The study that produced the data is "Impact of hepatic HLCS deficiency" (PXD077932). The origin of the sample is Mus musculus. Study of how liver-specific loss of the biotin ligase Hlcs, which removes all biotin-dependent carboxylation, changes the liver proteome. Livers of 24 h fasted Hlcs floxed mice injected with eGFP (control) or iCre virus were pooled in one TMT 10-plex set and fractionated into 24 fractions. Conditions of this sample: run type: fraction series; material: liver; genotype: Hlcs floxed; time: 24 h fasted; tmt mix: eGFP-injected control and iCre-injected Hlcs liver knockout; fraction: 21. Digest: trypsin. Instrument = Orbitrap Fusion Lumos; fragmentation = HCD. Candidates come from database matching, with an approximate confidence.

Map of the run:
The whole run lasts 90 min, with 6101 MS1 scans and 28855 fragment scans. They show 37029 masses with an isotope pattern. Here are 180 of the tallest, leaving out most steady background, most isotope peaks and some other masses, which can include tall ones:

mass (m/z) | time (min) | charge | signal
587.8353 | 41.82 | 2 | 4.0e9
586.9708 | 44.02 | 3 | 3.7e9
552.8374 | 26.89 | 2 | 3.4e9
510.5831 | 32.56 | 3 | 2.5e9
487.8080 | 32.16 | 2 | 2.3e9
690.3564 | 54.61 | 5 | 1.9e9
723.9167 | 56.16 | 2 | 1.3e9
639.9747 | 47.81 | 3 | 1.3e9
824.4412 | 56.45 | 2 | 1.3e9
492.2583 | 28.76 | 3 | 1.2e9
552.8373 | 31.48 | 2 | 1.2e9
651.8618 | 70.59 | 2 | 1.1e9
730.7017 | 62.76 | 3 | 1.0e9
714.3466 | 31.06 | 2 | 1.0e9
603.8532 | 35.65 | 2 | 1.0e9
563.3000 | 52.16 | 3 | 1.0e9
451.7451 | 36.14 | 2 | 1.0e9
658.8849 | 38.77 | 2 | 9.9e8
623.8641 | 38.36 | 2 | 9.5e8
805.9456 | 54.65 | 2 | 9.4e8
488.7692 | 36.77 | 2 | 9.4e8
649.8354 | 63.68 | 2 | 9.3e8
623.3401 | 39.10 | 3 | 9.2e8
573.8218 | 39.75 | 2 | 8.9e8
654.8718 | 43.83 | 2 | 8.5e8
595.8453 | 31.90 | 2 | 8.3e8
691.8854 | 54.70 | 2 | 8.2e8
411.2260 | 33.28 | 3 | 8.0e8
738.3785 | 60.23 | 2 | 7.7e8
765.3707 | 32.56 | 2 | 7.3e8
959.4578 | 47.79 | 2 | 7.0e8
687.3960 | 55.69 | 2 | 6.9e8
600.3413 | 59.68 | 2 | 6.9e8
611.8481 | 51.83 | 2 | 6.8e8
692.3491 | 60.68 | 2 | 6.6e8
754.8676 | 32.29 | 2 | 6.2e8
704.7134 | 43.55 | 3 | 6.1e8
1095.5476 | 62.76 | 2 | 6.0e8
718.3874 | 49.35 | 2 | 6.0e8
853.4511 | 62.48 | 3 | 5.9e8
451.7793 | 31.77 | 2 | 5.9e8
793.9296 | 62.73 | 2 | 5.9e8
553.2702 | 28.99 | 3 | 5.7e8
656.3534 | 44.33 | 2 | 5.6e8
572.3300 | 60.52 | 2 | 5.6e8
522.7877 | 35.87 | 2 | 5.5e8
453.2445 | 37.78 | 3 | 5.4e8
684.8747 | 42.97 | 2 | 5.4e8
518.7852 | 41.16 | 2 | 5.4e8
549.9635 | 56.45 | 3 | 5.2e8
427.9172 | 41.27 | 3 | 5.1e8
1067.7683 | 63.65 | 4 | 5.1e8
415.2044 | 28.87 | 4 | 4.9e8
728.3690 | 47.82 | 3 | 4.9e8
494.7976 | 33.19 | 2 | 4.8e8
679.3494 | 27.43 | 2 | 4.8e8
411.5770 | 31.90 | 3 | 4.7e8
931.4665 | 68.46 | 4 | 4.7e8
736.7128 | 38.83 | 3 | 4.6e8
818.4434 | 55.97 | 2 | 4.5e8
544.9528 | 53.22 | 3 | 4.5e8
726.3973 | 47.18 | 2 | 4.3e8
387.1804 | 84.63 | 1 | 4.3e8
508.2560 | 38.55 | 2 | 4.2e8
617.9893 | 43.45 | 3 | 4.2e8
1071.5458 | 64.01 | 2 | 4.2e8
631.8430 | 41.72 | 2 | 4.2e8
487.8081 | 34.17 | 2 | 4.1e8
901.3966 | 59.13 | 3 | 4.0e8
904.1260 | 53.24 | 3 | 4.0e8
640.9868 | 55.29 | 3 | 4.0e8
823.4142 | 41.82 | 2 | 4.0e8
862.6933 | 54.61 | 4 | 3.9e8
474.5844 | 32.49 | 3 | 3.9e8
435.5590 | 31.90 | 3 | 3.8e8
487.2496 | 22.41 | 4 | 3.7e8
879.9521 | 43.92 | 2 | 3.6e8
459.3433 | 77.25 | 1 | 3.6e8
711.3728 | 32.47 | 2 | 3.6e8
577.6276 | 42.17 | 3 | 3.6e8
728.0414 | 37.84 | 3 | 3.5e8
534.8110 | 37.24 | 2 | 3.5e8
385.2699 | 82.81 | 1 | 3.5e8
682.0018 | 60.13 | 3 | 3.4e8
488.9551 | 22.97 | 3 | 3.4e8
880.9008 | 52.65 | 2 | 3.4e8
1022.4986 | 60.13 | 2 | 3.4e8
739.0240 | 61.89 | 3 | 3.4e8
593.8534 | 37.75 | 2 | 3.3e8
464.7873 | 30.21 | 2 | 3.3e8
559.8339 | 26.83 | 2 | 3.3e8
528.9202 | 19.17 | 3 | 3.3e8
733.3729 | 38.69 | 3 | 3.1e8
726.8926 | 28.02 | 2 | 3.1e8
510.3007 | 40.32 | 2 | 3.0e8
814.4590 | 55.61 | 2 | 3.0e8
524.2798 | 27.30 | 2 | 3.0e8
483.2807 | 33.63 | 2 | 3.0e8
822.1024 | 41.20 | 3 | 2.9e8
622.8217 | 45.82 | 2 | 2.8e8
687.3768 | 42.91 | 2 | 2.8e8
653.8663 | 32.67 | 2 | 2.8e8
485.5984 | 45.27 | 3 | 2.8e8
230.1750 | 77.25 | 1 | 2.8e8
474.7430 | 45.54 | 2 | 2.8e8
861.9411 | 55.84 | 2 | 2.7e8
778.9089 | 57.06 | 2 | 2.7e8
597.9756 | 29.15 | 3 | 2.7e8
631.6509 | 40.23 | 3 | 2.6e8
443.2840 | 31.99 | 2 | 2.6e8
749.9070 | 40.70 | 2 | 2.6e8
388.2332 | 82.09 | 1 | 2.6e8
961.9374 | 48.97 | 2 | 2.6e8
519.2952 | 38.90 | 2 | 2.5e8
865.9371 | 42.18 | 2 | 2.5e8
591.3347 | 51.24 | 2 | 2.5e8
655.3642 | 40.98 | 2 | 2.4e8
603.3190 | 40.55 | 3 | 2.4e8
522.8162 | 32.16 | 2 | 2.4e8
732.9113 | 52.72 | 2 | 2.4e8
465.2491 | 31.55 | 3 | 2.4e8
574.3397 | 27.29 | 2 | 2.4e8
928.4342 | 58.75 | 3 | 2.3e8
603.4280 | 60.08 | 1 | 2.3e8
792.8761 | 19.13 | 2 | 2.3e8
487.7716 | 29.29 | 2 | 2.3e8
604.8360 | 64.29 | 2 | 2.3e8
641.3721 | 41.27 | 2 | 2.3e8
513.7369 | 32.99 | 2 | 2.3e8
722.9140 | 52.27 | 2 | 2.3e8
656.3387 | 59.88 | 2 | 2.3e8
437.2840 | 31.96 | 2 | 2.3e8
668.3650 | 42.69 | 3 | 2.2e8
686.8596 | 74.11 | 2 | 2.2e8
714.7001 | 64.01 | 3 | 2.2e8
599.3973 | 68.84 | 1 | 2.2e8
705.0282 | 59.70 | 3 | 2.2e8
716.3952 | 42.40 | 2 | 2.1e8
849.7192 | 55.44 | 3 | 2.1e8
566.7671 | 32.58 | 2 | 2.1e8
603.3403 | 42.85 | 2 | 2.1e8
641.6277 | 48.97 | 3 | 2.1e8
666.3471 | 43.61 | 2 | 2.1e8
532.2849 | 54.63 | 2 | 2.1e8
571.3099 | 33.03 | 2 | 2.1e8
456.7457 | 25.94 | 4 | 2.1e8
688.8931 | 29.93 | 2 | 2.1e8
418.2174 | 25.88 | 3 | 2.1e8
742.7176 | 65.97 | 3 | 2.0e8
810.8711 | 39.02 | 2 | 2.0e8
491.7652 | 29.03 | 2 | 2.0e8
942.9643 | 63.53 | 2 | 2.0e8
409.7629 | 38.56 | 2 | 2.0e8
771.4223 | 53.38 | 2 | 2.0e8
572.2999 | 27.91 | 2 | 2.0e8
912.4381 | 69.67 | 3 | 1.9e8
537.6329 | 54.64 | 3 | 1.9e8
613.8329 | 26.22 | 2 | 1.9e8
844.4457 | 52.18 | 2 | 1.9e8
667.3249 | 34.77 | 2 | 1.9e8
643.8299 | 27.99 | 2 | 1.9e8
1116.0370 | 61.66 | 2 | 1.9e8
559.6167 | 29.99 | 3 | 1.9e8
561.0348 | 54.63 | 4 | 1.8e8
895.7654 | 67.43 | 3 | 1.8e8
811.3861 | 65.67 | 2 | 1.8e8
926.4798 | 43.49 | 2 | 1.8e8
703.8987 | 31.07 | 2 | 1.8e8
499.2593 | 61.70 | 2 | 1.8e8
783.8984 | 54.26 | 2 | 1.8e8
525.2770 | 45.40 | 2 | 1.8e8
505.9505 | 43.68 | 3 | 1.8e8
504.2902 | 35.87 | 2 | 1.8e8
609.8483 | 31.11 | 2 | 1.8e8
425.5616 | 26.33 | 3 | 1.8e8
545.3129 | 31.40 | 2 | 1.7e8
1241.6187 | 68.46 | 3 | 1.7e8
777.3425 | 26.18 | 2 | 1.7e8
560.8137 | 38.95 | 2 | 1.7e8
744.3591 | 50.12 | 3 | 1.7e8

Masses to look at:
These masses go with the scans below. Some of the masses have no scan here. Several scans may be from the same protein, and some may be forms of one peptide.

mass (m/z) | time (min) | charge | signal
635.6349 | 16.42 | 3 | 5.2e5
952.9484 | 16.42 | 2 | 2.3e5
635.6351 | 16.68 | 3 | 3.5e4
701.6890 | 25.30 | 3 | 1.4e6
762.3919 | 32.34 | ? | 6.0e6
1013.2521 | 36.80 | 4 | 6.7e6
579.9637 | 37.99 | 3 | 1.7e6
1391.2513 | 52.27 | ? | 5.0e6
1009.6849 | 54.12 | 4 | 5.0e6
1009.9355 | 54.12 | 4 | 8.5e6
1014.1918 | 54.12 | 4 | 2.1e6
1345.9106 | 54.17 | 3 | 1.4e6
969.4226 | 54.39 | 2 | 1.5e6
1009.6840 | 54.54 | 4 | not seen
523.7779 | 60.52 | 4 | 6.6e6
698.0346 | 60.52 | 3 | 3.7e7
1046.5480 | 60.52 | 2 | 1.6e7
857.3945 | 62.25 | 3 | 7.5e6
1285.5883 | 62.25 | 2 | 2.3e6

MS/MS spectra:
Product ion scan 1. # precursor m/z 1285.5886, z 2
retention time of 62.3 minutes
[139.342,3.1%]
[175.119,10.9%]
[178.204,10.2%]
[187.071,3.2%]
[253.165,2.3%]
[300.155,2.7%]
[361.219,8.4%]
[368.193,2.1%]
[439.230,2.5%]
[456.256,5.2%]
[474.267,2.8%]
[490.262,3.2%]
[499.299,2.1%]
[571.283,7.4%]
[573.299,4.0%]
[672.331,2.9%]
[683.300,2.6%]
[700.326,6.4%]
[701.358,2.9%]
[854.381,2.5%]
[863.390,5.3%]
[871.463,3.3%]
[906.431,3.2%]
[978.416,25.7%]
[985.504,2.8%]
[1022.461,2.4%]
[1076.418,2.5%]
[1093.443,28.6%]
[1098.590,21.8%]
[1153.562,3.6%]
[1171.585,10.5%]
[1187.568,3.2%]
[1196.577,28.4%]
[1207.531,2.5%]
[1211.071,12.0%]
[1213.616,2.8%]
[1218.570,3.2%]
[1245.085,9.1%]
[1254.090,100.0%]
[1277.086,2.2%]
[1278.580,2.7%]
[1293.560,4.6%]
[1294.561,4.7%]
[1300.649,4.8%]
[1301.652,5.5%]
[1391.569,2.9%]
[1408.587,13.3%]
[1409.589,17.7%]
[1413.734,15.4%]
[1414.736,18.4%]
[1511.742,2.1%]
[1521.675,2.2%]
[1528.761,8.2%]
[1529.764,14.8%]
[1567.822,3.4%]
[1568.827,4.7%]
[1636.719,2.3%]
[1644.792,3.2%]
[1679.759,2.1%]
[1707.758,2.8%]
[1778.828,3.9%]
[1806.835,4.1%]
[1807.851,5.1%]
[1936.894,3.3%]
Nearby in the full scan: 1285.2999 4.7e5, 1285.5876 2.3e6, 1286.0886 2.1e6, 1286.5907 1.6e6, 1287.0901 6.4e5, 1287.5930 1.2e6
Candidate peptides:
- DALRDEYDDLSDLNAVQM[Oxidation]ESVR	very strong, 99%
Protein: Membrane-associated progesterone receptor component 2 (Pgrmc2, Q80UU9)
Peak annotations: 175.119 (y1) | 187.071 (b2) | 300.155 (b3) | 361.219 (y3) | 439.230 (b4-NH3) | 456.256 (b4) | 490.262 (y4) | 571.283 (b5) | 573.299 (y5-CH4SO) | 672.331 (a6) | 683.300 (b6-NH3) | 700.326 (b6) | 701.358 (y6-CH4SO) | 863.390 (b7) | 871.463 (y8-CH4SO) | 978.416 (b8) | 985.504 (y9-CH4SO) | 1076.418 (b9-NH3) | 1093.443 (b9) | 1098.590 (y10-CH4SO) | 1213.616 (y11-CH4SO) | 1293.560 (b11) | 1294.561 (b11 M+1) | 1300.649 (y12-CH4SO) | 1301.652 (y12-CH4SO M+1) | 1391.569 (b12-NH3) | 1408.587 (b12) | 1409.589 (b12 M+1) | 1413.734 (y13-CH4SO) | 1414.736 (y13-CH4SO M+1) | 1521.675 (b13) | 1528.761 (y14-CH4SO) | 1529.764 (y14-CH4SO M+1)

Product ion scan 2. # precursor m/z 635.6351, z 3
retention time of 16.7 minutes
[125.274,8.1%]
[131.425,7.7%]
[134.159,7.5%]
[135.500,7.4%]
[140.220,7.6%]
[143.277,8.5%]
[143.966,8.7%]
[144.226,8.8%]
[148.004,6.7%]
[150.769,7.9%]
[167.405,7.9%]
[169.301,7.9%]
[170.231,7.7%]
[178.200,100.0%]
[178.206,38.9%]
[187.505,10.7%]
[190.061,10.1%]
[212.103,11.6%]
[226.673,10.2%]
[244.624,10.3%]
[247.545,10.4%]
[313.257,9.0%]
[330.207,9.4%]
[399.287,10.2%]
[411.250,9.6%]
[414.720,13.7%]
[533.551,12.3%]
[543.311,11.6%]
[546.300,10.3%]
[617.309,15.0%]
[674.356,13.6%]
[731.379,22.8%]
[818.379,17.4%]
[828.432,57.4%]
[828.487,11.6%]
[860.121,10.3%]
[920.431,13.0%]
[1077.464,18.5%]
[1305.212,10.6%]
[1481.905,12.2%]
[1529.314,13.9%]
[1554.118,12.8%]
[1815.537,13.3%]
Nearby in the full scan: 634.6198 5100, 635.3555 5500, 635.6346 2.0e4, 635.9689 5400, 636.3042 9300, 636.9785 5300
Candidate peptides:
- [TMT6plex]-GSGGESGGDGSPGGAGATAAR	strong, 90%
Protein: Membrane-associated progesterone receptor component 2 (Pgrmc2, Q80UU9)
Peak annotations: 212.103 (internal PGG) | 414.720 (y10++) | 546.300 (y6) | 617.309 (b5) | 674.356 (y8) | 731.379 (y9) | 818.379 (b8) | 828.432 (y10) | 1077.464 (b11)

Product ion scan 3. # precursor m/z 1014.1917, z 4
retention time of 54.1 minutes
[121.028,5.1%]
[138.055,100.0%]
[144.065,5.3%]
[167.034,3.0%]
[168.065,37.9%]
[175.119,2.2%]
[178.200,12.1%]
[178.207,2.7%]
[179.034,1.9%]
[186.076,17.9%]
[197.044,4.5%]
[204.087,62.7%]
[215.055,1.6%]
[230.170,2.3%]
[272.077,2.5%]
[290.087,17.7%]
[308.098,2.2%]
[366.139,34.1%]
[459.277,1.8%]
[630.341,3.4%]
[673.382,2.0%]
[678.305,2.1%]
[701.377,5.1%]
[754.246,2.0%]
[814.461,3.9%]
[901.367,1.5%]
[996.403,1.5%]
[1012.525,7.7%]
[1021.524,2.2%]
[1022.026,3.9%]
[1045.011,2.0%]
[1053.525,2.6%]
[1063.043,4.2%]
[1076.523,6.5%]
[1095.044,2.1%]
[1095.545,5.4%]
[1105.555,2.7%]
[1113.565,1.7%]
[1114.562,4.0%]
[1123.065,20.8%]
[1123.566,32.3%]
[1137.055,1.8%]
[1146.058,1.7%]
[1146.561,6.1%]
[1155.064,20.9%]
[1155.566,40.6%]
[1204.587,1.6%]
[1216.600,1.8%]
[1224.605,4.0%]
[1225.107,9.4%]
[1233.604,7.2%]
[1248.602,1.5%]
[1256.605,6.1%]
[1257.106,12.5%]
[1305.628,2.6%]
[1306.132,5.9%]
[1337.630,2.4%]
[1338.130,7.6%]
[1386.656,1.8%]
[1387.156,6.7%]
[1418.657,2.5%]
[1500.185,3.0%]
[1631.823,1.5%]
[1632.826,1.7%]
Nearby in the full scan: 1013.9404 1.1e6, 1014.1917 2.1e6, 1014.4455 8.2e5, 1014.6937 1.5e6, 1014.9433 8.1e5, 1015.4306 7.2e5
Candidate peptides:
- [TMT6plex]-GTAGNALM[Oxidation]DGASQLVGENR plus an N-glycan near 1947 Da; its composition is open, taking the precursor as the M+1 isotope peak	strong, 90%
Protein: Fibrinogen beta chain (Fgb, Q8K0E8)
Peak annotations: 138.055 (ox HexNAc fragment) | 144.065 (ox HexNAc fragment) | 168.065 (ox HexNAc-2H2O) | 175.119 (y1) | 186.076 (ox HexNAc-H2O) | 204.087 (ox HexNAc) | 230.170 (cleaved tag) | 366.139 (ox HexHexNAc) | 459.277 (b3) | 630.341 (b5) | 673.382 (a6) | 701.377 (b6) | 814.461 (b7) | 1012.525 (y10-H2O) | 1053.525 (Y0++) | 1076.523 (b9) | 1155.064 (Y1++) | 1155.566 (Y1++ M+1) | 1204.587 (b11) | 1256.605 (Y2++) | 1257.106 (Y2++ M+1) | 1337.630 (Y3++) | 1418.657 (Y4++) | 1631.823 (b15) | 1632.826 (b15 M+1)

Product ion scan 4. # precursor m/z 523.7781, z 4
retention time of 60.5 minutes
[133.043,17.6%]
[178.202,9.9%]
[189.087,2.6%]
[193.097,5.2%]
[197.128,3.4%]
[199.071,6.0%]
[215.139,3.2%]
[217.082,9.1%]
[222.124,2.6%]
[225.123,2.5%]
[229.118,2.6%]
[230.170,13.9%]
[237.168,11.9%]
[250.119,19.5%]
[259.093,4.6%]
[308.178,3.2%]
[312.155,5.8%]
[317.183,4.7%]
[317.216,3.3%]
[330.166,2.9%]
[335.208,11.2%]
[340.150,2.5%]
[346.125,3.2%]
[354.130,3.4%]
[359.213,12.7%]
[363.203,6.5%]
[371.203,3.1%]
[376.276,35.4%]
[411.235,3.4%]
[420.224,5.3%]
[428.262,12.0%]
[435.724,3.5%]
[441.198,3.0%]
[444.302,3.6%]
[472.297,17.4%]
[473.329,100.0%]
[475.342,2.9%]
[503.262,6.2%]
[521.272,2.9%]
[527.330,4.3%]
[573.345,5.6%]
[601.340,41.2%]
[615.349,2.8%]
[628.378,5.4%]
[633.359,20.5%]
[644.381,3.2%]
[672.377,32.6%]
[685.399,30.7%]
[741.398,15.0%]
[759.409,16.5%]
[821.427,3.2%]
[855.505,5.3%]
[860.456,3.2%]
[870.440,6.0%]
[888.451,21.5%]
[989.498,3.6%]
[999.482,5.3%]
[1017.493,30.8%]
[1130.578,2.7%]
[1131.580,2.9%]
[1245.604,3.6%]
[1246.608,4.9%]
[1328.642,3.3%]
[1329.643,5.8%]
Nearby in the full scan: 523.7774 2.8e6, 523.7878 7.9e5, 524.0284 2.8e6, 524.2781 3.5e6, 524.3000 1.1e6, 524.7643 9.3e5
Candidate peptides:
- [TMT6plex]-ELEASEELDTIC[Carbamidomethyl]PK[TMT6plex]	very strong, 99%
Protein: Glutaredoxin-3 (Glrx3, Q9CQM9)
Peak annotations: 133.043 (imm. C(cam)) | 189.087 (internal SE-CO) | 197.128 (internal TI-H2O) | 199.071 (internal SE-H2O) | 215.139 (internal TI) | 217.082 (internal SE) | 229.118 (internal LD) | 230.170 (cleaved tag) | 237.168 (y2++) | 259.093 (internal EE) | 312.155 (internal LDT-H2O) | 317.183 (y3++) | 330.166 (internal LDT) | 346.125 (internal SEE) | 359.213 (b1) | 376.276 (y1) | 444.302 (a2) | 472.297 (b2) | 473.329 (y2) | 573.345 (a3) | 601.340 (b3) | 615.349 (y3-H2O) | 633.359 (y3) | 644.381 (a4) | 672.377 (b4) | 741.398 (b5-H2O) | 759.409 (b5) | 860.456 (a6) | 870.440 (b6-H2O) | 888.451 (b6) | 989.498 (a7) | 999.482 (b7-H2O) | 1017.493 (b7) | 1130.578 (b8) | 1131.580 (b8 M+1) | 1245.604 (b9) | 1246.608 (b9 M+1) | 1328.642 (b10-H2O)

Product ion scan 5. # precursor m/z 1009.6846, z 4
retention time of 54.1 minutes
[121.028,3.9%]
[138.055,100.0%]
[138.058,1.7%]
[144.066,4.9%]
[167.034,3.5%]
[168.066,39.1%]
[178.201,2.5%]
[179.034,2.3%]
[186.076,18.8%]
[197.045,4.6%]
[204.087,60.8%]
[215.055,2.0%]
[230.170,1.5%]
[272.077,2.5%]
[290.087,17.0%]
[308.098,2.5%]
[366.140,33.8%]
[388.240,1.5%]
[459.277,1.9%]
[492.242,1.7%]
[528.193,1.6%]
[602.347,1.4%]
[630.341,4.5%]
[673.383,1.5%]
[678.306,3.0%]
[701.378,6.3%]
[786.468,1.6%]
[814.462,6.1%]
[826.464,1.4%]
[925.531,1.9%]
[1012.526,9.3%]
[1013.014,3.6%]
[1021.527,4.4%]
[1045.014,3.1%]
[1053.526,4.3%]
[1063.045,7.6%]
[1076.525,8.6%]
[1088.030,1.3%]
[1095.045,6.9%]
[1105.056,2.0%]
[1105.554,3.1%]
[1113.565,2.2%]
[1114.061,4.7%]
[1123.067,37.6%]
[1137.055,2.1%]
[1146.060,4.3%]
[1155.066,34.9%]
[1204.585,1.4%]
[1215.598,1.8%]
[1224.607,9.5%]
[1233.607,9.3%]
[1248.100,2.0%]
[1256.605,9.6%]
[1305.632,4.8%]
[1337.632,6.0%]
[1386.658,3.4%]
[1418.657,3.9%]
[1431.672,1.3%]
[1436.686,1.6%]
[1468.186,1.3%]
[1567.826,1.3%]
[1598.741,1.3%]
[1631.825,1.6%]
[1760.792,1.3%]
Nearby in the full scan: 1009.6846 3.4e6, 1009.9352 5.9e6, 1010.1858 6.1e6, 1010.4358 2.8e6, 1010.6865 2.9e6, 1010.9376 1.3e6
Candidate peptides:
- [TMT6plex]-GTAGNALM[Oxidation]DGASQLVGEN[Glycan:HexNAc4Hex5NeuGc1]R	strong, 90%
Protein: Fibrinogen beta chain (Fgb, Q8K0E8)
Peak annotations: 138.055 (ox HexNAc fragment) | 144.066 (ox HexNAc fragment) | 168.066 (ox HexNAc-2H2O) | 186.076 (ox HexNAc-H2O) | 204.087 (ox HexNAc) | 230.170 (cleaved tag) | 290.087 (ox NeuGc-H2O) | 308.098 (ox NeuGc) | 366.140 (ox HexHexNAc) | 388.240 (b2) | 459.277 (b3) | 528.193 (ox Hex2HexNAc) | 602.347 (a5) | 630.341 (b5) | 673.383 (a6) | 701.378 (b6) | 786.468 (a7) | 814.462 (b7) | 1012.526 (y10-H2O) | 1053.526 (Y0++) | 1076.525 (b9) | 1155.066 (Y1++) | 1204.585 (b11) | 1256.605 (Y2++) | 1337.632 (Y3++) | 1418.657 (Y4++) | 1567.826 (b15-CH4SO) | 1631.825 (b15)

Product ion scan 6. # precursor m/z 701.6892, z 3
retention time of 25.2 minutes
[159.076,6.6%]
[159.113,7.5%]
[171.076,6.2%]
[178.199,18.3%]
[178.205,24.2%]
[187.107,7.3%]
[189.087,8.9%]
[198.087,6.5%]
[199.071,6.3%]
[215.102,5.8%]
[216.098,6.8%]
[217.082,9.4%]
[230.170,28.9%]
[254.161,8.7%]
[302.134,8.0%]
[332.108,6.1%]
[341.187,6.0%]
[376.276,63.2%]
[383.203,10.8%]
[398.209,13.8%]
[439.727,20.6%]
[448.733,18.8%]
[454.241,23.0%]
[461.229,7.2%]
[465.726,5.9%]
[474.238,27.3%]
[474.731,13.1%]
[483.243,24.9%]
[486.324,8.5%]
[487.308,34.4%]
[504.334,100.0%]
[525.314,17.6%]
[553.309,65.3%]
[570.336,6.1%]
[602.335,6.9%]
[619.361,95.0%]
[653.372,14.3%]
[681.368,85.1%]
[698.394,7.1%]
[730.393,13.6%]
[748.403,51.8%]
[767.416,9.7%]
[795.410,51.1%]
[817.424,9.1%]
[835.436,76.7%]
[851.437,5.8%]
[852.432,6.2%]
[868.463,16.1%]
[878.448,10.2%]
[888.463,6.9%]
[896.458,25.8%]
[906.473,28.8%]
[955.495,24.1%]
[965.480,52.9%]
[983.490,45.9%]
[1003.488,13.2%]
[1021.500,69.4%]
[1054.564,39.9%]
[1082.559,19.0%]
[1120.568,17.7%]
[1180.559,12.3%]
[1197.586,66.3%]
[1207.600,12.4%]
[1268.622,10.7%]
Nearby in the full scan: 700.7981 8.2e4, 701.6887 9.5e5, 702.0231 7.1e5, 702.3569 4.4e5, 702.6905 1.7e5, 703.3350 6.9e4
Candidate peptides:
- RPEAVQNTSVDASEDQK[TMT6plex]	very strong, 99%
Protein: cGMP-dependent 3',5'-cyclic phosphodiesterase (Pde2a, Q922S4)
Peak annotations: 159.076 (internal AS) | 159.113 (internal SV-CO) | 171.076 (internal TS-H2O) | 187.107 (internal SV) | 189.087 (internal TS) | 198.087 (internal NT-H2O) | 199.071 (internal SE-H2O) | 215.102 (internal VD) | 216.098 (internal NT) | 217.082 (internal SE) | 230.170 (cleaved tag) | 254.161 (b2) | 302.134 (internal SVD) | 332.108 (internal SED) | 341.187 (b6++) | 376.276 (y1) | 383.203 (b3) | 398.209 (b7++) | 439.727 (b8-H2O++) | 448.733 (b8++) | 454.241 (b4) | 483.243 (b9-H2O++) | 486.324 (y2-H2O) | 487.308 (y2-NH3) | 504.334 (y2) | 525.314 (a5) | 553.309 (b5) | 602.335 (y3-NH3) | 619.361 (y3) | 653.372 (a6) | 681.368 (b6) | 730.393 (y4-H2O) | 748.403 (y4) | 767.416 (a7) | 795.410 (b7) | 817.424 (y5-H2O) | 835.436 (y5) | 868.463 (a8) | 878.448 (b8-H2O) | 888.463 (y6-H2O) | 896.458 (b8) | 906.473 (y6) | 955.495 (a9) | 965.480 (b9-H2O) | 983.490 (b9) | 1003.488 (y7-H2O) | 1021.500 (y7) | 1054.564 (a10) | 1082.559 (b10) | 1120.568 (y8) | 1180.559 (b11-NH3) | 1197.586 (b11) | 1207.600 (y9) | 1268.622 (b12)

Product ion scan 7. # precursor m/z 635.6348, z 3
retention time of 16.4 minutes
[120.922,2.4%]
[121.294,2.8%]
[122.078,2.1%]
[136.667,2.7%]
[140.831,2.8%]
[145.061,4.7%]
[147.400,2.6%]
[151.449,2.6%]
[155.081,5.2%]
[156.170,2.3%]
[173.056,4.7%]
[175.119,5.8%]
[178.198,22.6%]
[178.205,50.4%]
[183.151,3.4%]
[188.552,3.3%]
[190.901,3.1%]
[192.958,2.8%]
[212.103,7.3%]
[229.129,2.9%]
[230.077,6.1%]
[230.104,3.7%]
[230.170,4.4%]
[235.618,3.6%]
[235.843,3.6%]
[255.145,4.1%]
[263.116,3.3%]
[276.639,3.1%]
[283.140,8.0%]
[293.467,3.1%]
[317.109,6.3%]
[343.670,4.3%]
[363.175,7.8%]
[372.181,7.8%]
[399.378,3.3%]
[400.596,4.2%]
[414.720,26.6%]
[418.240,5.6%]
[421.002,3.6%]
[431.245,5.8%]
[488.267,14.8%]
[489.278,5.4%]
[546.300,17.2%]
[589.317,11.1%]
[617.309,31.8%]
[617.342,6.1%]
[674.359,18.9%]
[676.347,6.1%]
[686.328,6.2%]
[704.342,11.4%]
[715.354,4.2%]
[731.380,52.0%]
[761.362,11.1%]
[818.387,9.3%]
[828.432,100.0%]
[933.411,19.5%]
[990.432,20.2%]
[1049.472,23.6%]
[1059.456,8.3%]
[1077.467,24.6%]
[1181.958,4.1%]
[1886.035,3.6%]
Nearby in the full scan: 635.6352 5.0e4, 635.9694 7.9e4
Same precursor as scan 2 and at about the same time. Recurring here: that scan's b5, b8, b11, y6, y8, y9, y10 and y10++.
Candidate peptides:
- [TMT6plex]-GSGGESGGDGSPGGAGATAAR	very strong, 99%
Protein: Membrane-associated progesterone receptor component 2 (Pgrmc2, Q80UU9)
Peak annotations: 145.061 (internal SG) | 155.081 (internal PG) | 173.056 (internal GD) | 175.119 (y1) | 212.103 (internal PGG) | 229.129 (y2-NH3) | 230.077 (internal GGD) | 230.170 (cleaved tag) | 283.140 (internal PGGA) | 317.109 (internal SGGD) | 414.720 (y10++) | 418.240 (y4) | 431.245 (b3) | 488.267 (b4) | 489.278 (y5) | 546.300 (y6) | 589.317 (a5) | 617.309 (b5) | 617.342 (y7) | 674.359 (y8) | 676.347 (a6) | 686.328 (b6-H2O) | 704.342 (b6) | 731.380 (y9) | 761.362 (b7) | 818.387 (b8) | 828.432 (y10) | 933.411 (b9) | 990.432 (b10) | 1049.472 (a11) | 1059.456 (b11-H2O) | 1077.467 (b11)

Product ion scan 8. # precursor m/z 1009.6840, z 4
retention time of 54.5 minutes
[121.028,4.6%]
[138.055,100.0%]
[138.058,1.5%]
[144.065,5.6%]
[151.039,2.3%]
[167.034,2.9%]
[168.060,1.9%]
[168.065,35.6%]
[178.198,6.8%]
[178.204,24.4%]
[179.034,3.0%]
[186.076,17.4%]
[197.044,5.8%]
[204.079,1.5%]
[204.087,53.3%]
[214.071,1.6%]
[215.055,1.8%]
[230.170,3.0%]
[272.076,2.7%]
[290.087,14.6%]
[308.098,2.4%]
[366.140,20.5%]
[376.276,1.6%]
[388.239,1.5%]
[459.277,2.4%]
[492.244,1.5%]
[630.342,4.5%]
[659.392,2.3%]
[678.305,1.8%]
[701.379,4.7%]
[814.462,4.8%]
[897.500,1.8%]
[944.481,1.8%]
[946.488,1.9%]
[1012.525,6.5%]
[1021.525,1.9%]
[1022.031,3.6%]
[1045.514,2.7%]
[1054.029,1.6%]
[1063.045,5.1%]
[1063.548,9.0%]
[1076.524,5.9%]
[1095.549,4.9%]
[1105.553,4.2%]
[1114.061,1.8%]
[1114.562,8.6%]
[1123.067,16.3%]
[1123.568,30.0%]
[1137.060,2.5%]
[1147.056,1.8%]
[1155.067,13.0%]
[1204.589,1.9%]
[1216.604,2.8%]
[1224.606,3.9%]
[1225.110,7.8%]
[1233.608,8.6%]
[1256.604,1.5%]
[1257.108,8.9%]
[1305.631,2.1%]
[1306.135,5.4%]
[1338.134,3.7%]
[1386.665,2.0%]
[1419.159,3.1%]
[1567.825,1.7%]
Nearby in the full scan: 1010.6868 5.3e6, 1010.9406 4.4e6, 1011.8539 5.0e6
Candidate peptides:
- [TMT6plex]-GTAGNALM[Oxidation]DGASQLVGEN[Glycan:HexNAc4Hex5NeuGc1]R	strong, 90%
Protein: Fibrinogen beta chain (Fgb, Q8K0E8)
Peak annotations: 138.055 (ox HexNAc fragment) | 144.065 (ox HexNAc fragment) | 168.065 (ox HexNAc-2H2O) | 186.076 (ox HexNAc-H2O) | 204.087 (ox HexNAc) | 230.170 (cleaved tag) | 290.087 (ox NeuGc-H2O) | 308.098 (ox NeuGc) | 366.140 (ox HexHexNAc) | 388.239 (b2) | 459.277 (b3) | 630.342 (b5) | 701.379 (b6) | 814.462 (b7) | 897.500 (b8-CH4SO) | 1012.525 (y10-H2O) | 1076.524 (b9) | 1155.067 (Y1++) | 1204.589 (b11) | 1256.604 (Y2++) | 1567.825 (b15-CH4SO)

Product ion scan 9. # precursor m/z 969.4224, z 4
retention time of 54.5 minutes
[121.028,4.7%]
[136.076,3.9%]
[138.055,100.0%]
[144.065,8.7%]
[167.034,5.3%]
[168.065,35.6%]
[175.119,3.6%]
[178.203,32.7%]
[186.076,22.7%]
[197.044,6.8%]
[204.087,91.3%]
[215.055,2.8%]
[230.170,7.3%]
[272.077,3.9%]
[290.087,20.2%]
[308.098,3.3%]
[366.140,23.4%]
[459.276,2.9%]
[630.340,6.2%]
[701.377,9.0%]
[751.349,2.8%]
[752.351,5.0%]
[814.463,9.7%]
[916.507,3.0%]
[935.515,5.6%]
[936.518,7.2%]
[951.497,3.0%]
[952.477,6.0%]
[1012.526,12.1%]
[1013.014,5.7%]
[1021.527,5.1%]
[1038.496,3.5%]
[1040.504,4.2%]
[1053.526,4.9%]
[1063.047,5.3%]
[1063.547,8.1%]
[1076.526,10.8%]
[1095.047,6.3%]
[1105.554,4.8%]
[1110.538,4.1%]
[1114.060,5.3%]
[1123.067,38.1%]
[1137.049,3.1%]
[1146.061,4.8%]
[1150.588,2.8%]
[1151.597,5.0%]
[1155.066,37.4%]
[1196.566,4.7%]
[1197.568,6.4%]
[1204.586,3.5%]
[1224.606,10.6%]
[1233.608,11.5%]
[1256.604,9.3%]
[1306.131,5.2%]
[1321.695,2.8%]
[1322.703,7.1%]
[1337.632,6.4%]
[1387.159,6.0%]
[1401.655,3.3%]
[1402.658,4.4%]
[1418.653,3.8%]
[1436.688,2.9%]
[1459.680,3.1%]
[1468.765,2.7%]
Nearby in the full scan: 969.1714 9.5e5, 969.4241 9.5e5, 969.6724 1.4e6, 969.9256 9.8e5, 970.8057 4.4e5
Candidate peptides:
- [TMT6plex]-GTAGNALM[Oxidation]DGASQLVGEN[Glycan:HexNAc4Hex4NeuGc1]R as its M+1 isotope	strong, 90%
Protein: Fibrinogen beta chain (Fgb, Q8K0E8)
Peak annotations: 138.055 (ox HexNAc fragment) | 144.065 (ox HexNAc fragment) | 168.065 (ox HexNAc-2H2O) | 175.119 (y1) | 186.076 (ox HexNAc-H2O) | 204.087 (ox HexNAc) | 230.170 (cleaved tag) | 290.087 (ox NeuGc-H2O) | 308.098 (ox NeuGc) | 366.140 (ox HexHexNAc) | 459.276 (b3) | 630.340 (b5) | 701.377 (b6) | 814.463 (b7) | 1012.526 (y10-H2O) | 1053.526 (Y0++) | 1076.526 (b9) | 1155.066 (Y1++) | 1204.586 (b11) | 1256.604 (Y2++) | 1337.632 (Y3++) | 1401.655 (b13-H2O) | 1402.658 (b13-NH3) | 1418.653 (Y4++) | 1459.680 (y14-NH3) | 1468.765 (b14-CH4SO)

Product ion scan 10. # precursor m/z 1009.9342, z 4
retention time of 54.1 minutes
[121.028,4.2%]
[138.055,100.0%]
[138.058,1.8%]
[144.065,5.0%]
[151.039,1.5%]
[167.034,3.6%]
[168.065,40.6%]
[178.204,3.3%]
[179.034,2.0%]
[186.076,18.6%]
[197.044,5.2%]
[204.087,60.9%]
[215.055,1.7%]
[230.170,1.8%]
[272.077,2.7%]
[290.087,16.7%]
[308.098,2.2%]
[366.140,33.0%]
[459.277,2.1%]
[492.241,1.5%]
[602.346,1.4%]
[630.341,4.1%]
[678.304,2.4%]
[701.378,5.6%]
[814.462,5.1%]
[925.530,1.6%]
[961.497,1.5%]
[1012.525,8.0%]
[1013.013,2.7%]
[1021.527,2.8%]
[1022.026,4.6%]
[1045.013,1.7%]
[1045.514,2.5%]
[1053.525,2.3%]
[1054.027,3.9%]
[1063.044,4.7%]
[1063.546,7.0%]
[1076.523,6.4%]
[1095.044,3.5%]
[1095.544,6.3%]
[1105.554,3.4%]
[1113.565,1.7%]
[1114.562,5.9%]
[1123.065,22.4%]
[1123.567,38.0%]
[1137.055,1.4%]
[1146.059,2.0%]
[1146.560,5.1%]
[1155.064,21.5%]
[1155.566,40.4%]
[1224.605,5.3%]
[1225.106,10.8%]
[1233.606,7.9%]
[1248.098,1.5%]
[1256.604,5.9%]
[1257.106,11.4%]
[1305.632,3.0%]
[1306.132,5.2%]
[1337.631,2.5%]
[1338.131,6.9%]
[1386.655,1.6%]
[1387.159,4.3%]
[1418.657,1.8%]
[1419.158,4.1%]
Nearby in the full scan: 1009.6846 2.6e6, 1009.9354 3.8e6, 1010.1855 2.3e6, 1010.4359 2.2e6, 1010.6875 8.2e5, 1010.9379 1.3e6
Candidate peptides:
- [TMT6plex]-GTAGNALM[Oxidation]DGASQLVGEN[Glycan:HexNAc4Hex5NeuGc1]R as its M+1 isotope	strong, 90%
Protein: Fibrinogen beta chain (Fgb, Q8K0E8)
Peak annotations: 138.055 (ox HexNAc fragment) | 144.065 (ox HexNAc fragment) | 168.065 (ox HexNAc-2H2O) | 186.076 (ox HexNAc-H2O) | 204.087 (ox HexNAc) | 230.170 (cleaved tag) | 290.087 (ox NeuGc-H2O) | 308.098 (ox NeuGc) | 366.140 (ox HexHexNAc) | 459.277 (b3) | 602.346 (a5) | 630.341 (b5) | 701.378 (b6) | 814.462 (b7) | 961.497 (b8) | 1012.525 (y10-H2O) | 1053.525 (Y0++) | 1054.027 (Y0++ M+1) | 1076.523 (b9) | 1155.064 (Y1++) | 1155.566 (Y1++ M+1) | 1256.604 (Y2++) | 1257.106 (Y2++ M+1) | 1337.631 (Y3++) | 1338.131 (Y3++ M+1) | 1418.657 (Y4++) | 1419.158 (Y4++ M+1)

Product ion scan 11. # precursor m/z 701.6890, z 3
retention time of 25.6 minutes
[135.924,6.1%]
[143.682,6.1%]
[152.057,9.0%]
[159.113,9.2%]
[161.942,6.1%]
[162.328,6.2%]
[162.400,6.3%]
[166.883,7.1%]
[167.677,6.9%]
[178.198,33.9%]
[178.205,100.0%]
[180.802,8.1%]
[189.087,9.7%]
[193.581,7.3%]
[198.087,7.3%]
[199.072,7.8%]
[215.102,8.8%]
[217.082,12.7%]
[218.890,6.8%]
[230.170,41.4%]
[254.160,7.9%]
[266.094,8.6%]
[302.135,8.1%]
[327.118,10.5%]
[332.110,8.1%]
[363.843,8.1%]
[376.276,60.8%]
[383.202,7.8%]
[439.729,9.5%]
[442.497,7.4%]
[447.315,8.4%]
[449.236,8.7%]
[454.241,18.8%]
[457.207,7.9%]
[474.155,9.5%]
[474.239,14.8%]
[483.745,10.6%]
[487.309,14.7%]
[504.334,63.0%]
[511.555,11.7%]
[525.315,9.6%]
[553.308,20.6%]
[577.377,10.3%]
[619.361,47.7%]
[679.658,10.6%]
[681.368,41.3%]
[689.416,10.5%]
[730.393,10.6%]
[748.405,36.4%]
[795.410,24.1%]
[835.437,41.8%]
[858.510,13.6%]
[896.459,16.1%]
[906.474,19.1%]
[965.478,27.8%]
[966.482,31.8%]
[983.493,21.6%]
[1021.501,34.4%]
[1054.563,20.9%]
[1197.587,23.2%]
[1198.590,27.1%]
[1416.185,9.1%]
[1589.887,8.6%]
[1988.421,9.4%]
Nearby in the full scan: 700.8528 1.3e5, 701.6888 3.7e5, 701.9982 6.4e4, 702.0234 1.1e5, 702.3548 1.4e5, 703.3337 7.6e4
Same precursor as scan 6 and at about the same time. Shared peaks include that scan's b11, y1, y2, y3, y4, y5, y6 and y7.
Candidate peptides:
- RPEAVQNTSVDASEDQK[TMT6plex]	very strong, 99%
Protein: cGMP-dependent 3',5'-cyclic phosphodiesterase (Pde2a, Q922S4)
Peak annotations: 189.087 (internal TS) | 199.072 (internal SE-H2O) | 215.102 (internal VD) | 217.082 (internal SE) | 230.170 (cleaved tag) | 254.160 (b2) | 302.135 (internal SVD) | 332.110 (internal SED) | 376.276 (y1) | 383.202 (b3) | 439.729 (b8-H2O++) | 454.241 (b4) | 487.309 (y2-NH3) | 504.334 (y2) | 525.315 (a5) | 553.308 (b5) | 619.361 (y3) | 681.368 (b6) | 730.393 (y4-H2O) | 748.405 (y4) | 795.410 (b7) | 835.437 (y5) | 896.459 (b8) | 906.474 (y6) | 965.478 (b9-H2O) | 966.482 (b9-H2O M+1) | 983.493 (b9) | 1021.501 (y7) | 1197.587 (b11) | 1198.590 (b11 M+1)

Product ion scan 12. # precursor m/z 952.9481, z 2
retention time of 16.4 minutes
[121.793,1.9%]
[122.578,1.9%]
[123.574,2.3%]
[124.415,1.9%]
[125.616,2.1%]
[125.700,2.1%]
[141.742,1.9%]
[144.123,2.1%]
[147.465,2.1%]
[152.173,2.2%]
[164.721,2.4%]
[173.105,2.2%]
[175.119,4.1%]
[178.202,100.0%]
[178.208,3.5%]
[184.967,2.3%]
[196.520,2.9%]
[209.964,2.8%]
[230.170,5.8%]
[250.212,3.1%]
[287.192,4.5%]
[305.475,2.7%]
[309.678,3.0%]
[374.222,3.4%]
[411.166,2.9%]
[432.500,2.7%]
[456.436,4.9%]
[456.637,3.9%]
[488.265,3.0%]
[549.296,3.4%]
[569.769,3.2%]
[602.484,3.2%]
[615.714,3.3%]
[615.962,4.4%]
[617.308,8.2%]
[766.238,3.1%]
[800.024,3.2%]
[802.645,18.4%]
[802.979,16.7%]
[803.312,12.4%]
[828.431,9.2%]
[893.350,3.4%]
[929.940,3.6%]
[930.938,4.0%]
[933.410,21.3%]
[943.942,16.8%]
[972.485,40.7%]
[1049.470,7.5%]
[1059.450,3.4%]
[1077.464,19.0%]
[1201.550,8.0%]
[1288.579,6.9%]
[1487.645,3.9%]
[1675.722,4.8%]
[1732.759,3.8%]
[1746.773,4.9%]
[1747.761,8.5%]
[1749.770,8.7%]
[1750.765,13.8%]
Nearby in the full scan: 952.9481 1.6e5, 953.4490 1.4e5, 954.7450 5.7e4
Same neutral mass as scan 7, at another charge and at about the same time. Recurring here: scan 7's b4, b5, b9, b11, y1 and y10.
Candidate peptides:
- [TMT6plex]-GSGGESGGDGSPGGAGATAAR	very strong, 99%
Protein: Membrane-associated progesterone receptor component 2 (Pgrmc2, Q80UU9)
Peak annotations: 175.119 (y1) | 230.170 (cleaved tag) | 287.192 (b1) | 374.222 (b2) | 488.265 (b4) | 617.308 (b5) | 828.431 (y10) | 933.410 (b9) | 943.942 (p-H2O++) | 972.485 (y12) | 1049.470 (a11) | 1059.450 (b11-H2O) | 1077.464 (b11) | 1201.550 (y15) | 1487.645 (b17)

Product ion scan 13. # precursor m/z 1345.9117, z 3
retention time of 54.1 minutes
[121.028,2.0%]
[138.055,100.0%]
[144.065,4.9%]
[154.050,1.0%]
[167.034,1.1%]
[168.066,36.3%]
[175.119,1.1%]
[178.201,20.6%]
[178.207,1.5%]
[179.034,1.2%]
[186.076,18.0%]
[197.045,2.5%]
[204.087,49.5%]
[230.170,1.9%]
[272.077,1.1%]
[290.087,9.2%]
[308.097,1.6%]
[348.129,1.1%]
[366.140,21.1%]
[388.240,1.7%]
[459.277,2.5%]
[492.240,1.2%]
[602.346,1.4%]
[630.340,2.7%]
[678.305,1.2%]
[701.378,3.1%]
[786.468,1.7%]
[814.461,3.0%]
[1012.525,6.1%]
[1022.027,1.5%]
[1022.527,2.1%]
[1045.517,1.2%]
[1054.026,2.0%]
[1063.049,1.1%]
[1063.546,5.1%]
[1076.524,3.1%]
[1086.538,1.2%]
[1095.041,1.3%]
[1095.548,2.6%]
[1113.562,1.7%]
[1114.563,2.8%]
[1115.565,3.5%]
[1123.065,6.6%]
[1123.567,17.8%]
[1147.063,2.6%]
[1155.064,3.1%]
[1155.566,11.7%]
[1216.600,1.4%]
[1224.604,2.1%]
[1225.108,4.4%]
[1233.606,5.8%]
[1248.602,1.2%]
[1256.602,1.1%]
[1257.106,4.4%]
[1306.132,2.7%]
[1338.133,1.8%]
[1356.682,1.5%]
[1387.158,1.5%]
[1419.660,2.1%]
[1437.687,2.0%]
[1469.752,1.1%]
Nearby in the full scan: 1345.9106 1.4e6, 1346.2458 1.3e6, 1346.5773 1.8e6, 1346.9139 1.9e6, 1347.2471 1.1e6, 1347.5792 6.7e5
Candidate peptides:
- [TMT6plex]-GTAGNALM[Oxidation]DGASQLVGEN[Glycan:HexNAc4Hex5NeuGc1]R	strong, 90%
Protein: Fibrinogen beta chain (Fgb, Q8K0E8)
Peak annotations: 138.055 (ox HexNAc fragment) | 144.065 (ox HexNAc fragment) | 168.066 (ox HexNAc-2H2O) | 175.119 (y1) | 186.076 (ox HexNAc-H2O) | 204.087 (ox HexNAc) | 230.170 (cleaved tag) | 290.087 (ox NeuGc-H2O) | 308.097 (ox NeuGc) | 366.140 (ox HexHexNAc) | 388.240 (b2) | 459.277 (b3) | 602.346 (a5) | 630.340 (b5) | 701.378 (b6) | 786.468 (a7) | 814.461 (b7) | 1012.525 (y10-H2O) | 1076.524 (b9) | 1155.064 (Y1++) | 1256.602 (Y2++) | 1419.660 (b13)

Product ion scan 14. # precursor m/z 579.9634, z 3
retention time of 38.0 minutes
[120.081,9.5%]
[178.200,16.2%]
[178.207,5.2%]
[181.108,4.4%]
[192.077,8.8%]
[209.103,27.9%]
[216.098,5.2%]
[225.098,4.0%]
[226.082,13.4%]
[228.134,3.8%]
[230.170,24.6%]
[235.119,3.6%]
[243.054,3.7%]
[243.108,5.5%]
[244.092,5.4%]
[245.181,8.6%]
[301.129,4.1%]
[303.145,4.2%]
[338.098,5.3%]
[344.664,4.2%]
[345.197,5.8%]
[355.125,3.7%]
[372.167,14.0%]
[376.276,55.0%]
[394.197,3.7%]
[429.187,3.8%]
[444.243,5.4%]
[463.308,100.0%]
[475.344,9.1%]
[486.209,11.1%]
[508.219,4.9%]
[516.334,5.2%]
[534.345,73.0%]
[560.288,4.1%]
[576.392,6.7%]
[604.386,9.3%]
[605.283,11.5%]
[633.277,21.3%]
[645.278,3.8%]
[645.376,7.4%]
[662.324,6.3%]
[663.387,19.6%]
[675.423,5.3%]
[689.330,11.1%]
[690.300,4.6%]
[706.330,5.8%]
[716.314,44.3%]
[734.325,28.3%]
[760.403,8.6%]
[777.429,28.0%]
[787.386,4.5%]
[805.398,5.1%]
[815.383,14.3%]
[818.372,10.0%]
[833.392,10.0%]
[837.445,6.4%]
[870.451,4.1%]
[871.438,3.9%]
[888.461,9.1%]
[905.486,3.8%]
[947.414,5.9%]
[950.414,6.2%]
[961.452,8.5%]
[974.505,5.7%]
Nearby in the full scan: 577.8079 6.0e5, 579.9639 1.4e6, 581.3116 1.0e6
Candidate peptides:
- AHYGGFTVQNEASK[TMT6plex]	very strong, 99%
Protein: Fibrinogen beta chain (Fgb, Q8K0E8)
Peak annotations: 120.081 (imm. F) | 181.108 (a2) | 209.103 (b2) | 216.098 (internal NE-CO) | 226.082 (internal NE-H2O) | 228.134 (internal VQ) | 230.170 (cleaved tag) | 243.108 (internal QN) | 244.092 (internal NE) | 301.129 (internal HY) | 372.167 (b3) | 376.276 (y1) | 429.187 (b4) | 444.243 (y6-H2O++) | 463.308 (y2) | 486.209 (b5) | 516.334 (y3-H2O) | 534.345 (y3) | 605.283 (a6) | 633.277 (b6) | 645.376 (y4-H2O) | 663.387 (y4) | 706.330 (a7) | 716.314 (b7-H2O) | 734.325 (b7) | 760.403 (y5-NH3) | 777.429 (y5) | 805.398 (a8) | 815.383 (b8-H2O) | 833.392 (b8) | 888.461 (y6-NH3) | 905.486 (y6) | 961.452 (b9)

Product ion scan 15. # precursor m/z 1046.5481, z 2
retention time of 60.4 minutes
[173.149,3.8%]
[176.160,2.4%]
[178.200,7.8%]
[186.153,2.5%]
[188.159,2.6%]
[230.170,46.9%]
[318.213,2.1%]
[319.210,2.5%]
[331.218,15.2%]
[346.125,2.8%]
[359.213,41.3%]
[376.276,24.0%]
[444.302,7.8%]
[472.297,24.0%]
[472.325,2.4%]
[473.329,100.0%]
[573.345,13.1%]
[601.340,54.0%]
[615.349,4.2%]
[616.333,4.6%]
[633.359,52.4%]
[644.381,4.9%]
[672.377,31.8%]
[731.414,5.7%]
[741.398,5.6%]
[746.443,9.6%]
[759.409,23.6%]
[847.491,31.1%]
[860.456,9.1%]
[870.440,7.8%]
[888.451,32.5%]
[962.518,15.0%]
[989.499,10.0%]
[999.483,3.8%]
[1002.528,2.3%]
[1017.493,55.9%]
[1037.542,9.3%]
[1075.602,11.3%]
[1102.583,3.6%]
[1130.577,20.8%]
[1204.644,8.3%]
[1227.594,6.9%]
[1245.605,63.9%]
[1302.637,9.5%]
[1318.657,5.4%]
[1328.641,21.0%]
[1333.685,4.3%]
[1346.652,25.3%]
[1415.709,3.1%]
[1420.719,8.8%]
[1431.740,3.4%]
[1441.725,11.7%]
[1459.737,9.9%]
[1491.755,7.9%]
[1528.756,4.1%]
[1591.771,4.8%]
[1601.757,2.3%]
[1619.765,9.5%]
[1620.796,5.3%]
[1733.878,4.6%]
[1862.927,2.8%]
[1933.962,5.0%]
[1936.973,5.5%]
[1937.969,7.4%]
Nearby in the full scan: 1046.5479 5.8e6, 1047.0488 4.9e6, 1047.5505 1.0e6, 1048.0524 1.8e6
Same neutral mass as scan 4, at another charge and at about the same time. Recurring here: that scan's b5, b6, b7, b8, b9, y1, y2 and y3.
Candidate peptides:
- [TMT6plex]-ELEASEELDTIC[Carbamidomethyl]PK[TMT6plex]	very strong, 99%
Protein: Glutaredoxin-3 (Glrx3, Q9CQM9)
Peak annotations: 230.170 (cleaved tag) | 331.218 (a1) | 346.125 (internal SEE) | 359.213 (b1) | 376.276 (y1) | 444.302 (a2) | 472.297 (b2) | 473.329 (y2) | 573.345 (a3) | 601.340 (b3) | 615.349 (y3-H2O) | 616.333 (y3-NH3) | 633.359 (y3) | 644.381 (a4) | 672.377 (b4) | 731.414 (a5) | 741.398 (b5-H2O) | 746.443 (y4) | 759.409 (b5) | 847.491 (y5) | 860.456 (a6) | 870.440 (b6-H2O) | 888.451 (b6) | 962.518 (y6) | 989.499 (a7) | 999.483 (b7-H2O) | 1017.493 (b7) | 1037.542 (p-H2O++) | 1075.602 (y7) | 1102.583 (a8) | 1130.577 (b8) | 1204.644 (y8) | 1227.594 (b9-H2O) | 1245.605 (b9) | 1318.657 (a10) | 1328.641 (b10-H2O) | 1333.685 (y9) | 1346.652 (b10) | 1420.719 (y10) | 1431.740 (a11) | 1441.725 (b11-H2O) | 1459.737 (b11) | 1491.755 (y11) | 1591.771 (a12) | 1601.757 (b12-H2O) | 1619.765 (b12) | 1620.796 (y12) | 1733.878 (y13)

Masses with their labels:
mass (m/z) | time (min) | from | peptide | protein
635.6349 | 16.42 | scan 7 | [TMT6plex]-GSGGESGGDGSPGGAGATAAR | Pgrmc2
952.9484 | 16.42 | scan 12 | [TMT6plex]-GSGGESGGDGSPGGAGATAAR | Pgrmc2
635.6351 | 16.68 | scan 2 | [TMT6plex]-GSGGESGGDGSPGGAGATAAR | Pgrmc2
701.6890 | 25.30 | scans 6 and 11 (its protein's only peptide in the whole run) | RPEAVQNTSVDASEDQK[TMT6plex] | Pde2a (rests on one peptide)
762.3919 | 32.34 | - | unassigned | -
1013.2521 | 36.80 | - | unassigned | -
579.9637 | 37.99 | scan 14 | AHYGGFTVQNEASK[TMT6plex] | Fgb
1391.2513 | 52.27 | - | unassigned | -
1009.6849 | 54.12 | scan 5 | [TMT6plex]-GTAGNALM[Oxidation]DGASQLVGEN[Glycan:HexNAc4Hex5NeuGc1]R | Fgb
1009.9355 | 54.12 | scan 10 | [TMT6plex]-GTAGNALM[Oxidation]DGASQLVGEN[Glycan:HexNAc4Hex5NeuGc1]R as its M+1 isotope | Fgb
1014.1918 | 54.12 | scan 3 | [TMT6plex]-GTAGNALM[Oxidation]DGASQLVGENR, glycosylated (about 1947 Da of glycan, composition uncertain), taking the precursor as the M+1 isotope peak | Fgb
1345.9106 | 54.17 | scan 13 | [TMT6plex]-GTAGNALM[Oxidation]DGASQLVGEN[Glycan:HexNAc4Hex5NeuGc1]R | Fgb
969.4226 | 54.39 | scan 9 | [TMT6plex]-GTAGNALM[Oxidation]DGASQLVGEN[Glycan:HexNAc4Hex4NeuGc1]R as its M+1 isotope | Fgb
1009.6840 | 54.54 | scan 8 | [TMT6plex]-GTAGNALM[Oxidation]DGASQLVGEN[Glycan:HexNAc4Hex5NeuGc1]R | Fgb
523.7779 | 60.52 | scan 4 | [TMT6plex]-ELEASEELDTIC[Carbamidomethyl]PK[TMT6plex] | Glrx3
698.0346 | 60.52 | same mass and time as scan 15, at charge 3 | [TMT6plex]-ELEASEELDTIC[Carbamidomethyl]PK[TMT6plex] | Glrx3
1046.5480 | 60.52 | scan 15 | [TMT6plex]-ELEASEELDTIC[Carbamidomethyl]PK[TMT6plex] | Glrx3
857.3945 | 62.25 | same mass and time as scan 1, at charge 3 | DALRDEYDDLSDLNAVQM[Oxidation]ESVR | Pgrmc2
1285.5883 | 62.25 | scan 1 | DALRDEYDDLSDLNAVQM[Oxidation]ESVR | Pgrmc2

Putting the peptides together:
- Scans 1, 2, 7 and 12: 2 peptides of Membrane-associated progesterone receptor component 2 (Pgrmc2, Q80UU9). These scans cover residues 14-34 and 157-178 of its 217 residues.
- Scans 3, 5, 8, 9, 10, 13 and 14: 2 peptides of Fibrinogen beta chain (Fgb, Q8K0E8). These scans cover residues 344-357 and 367-385 of its 481 residues.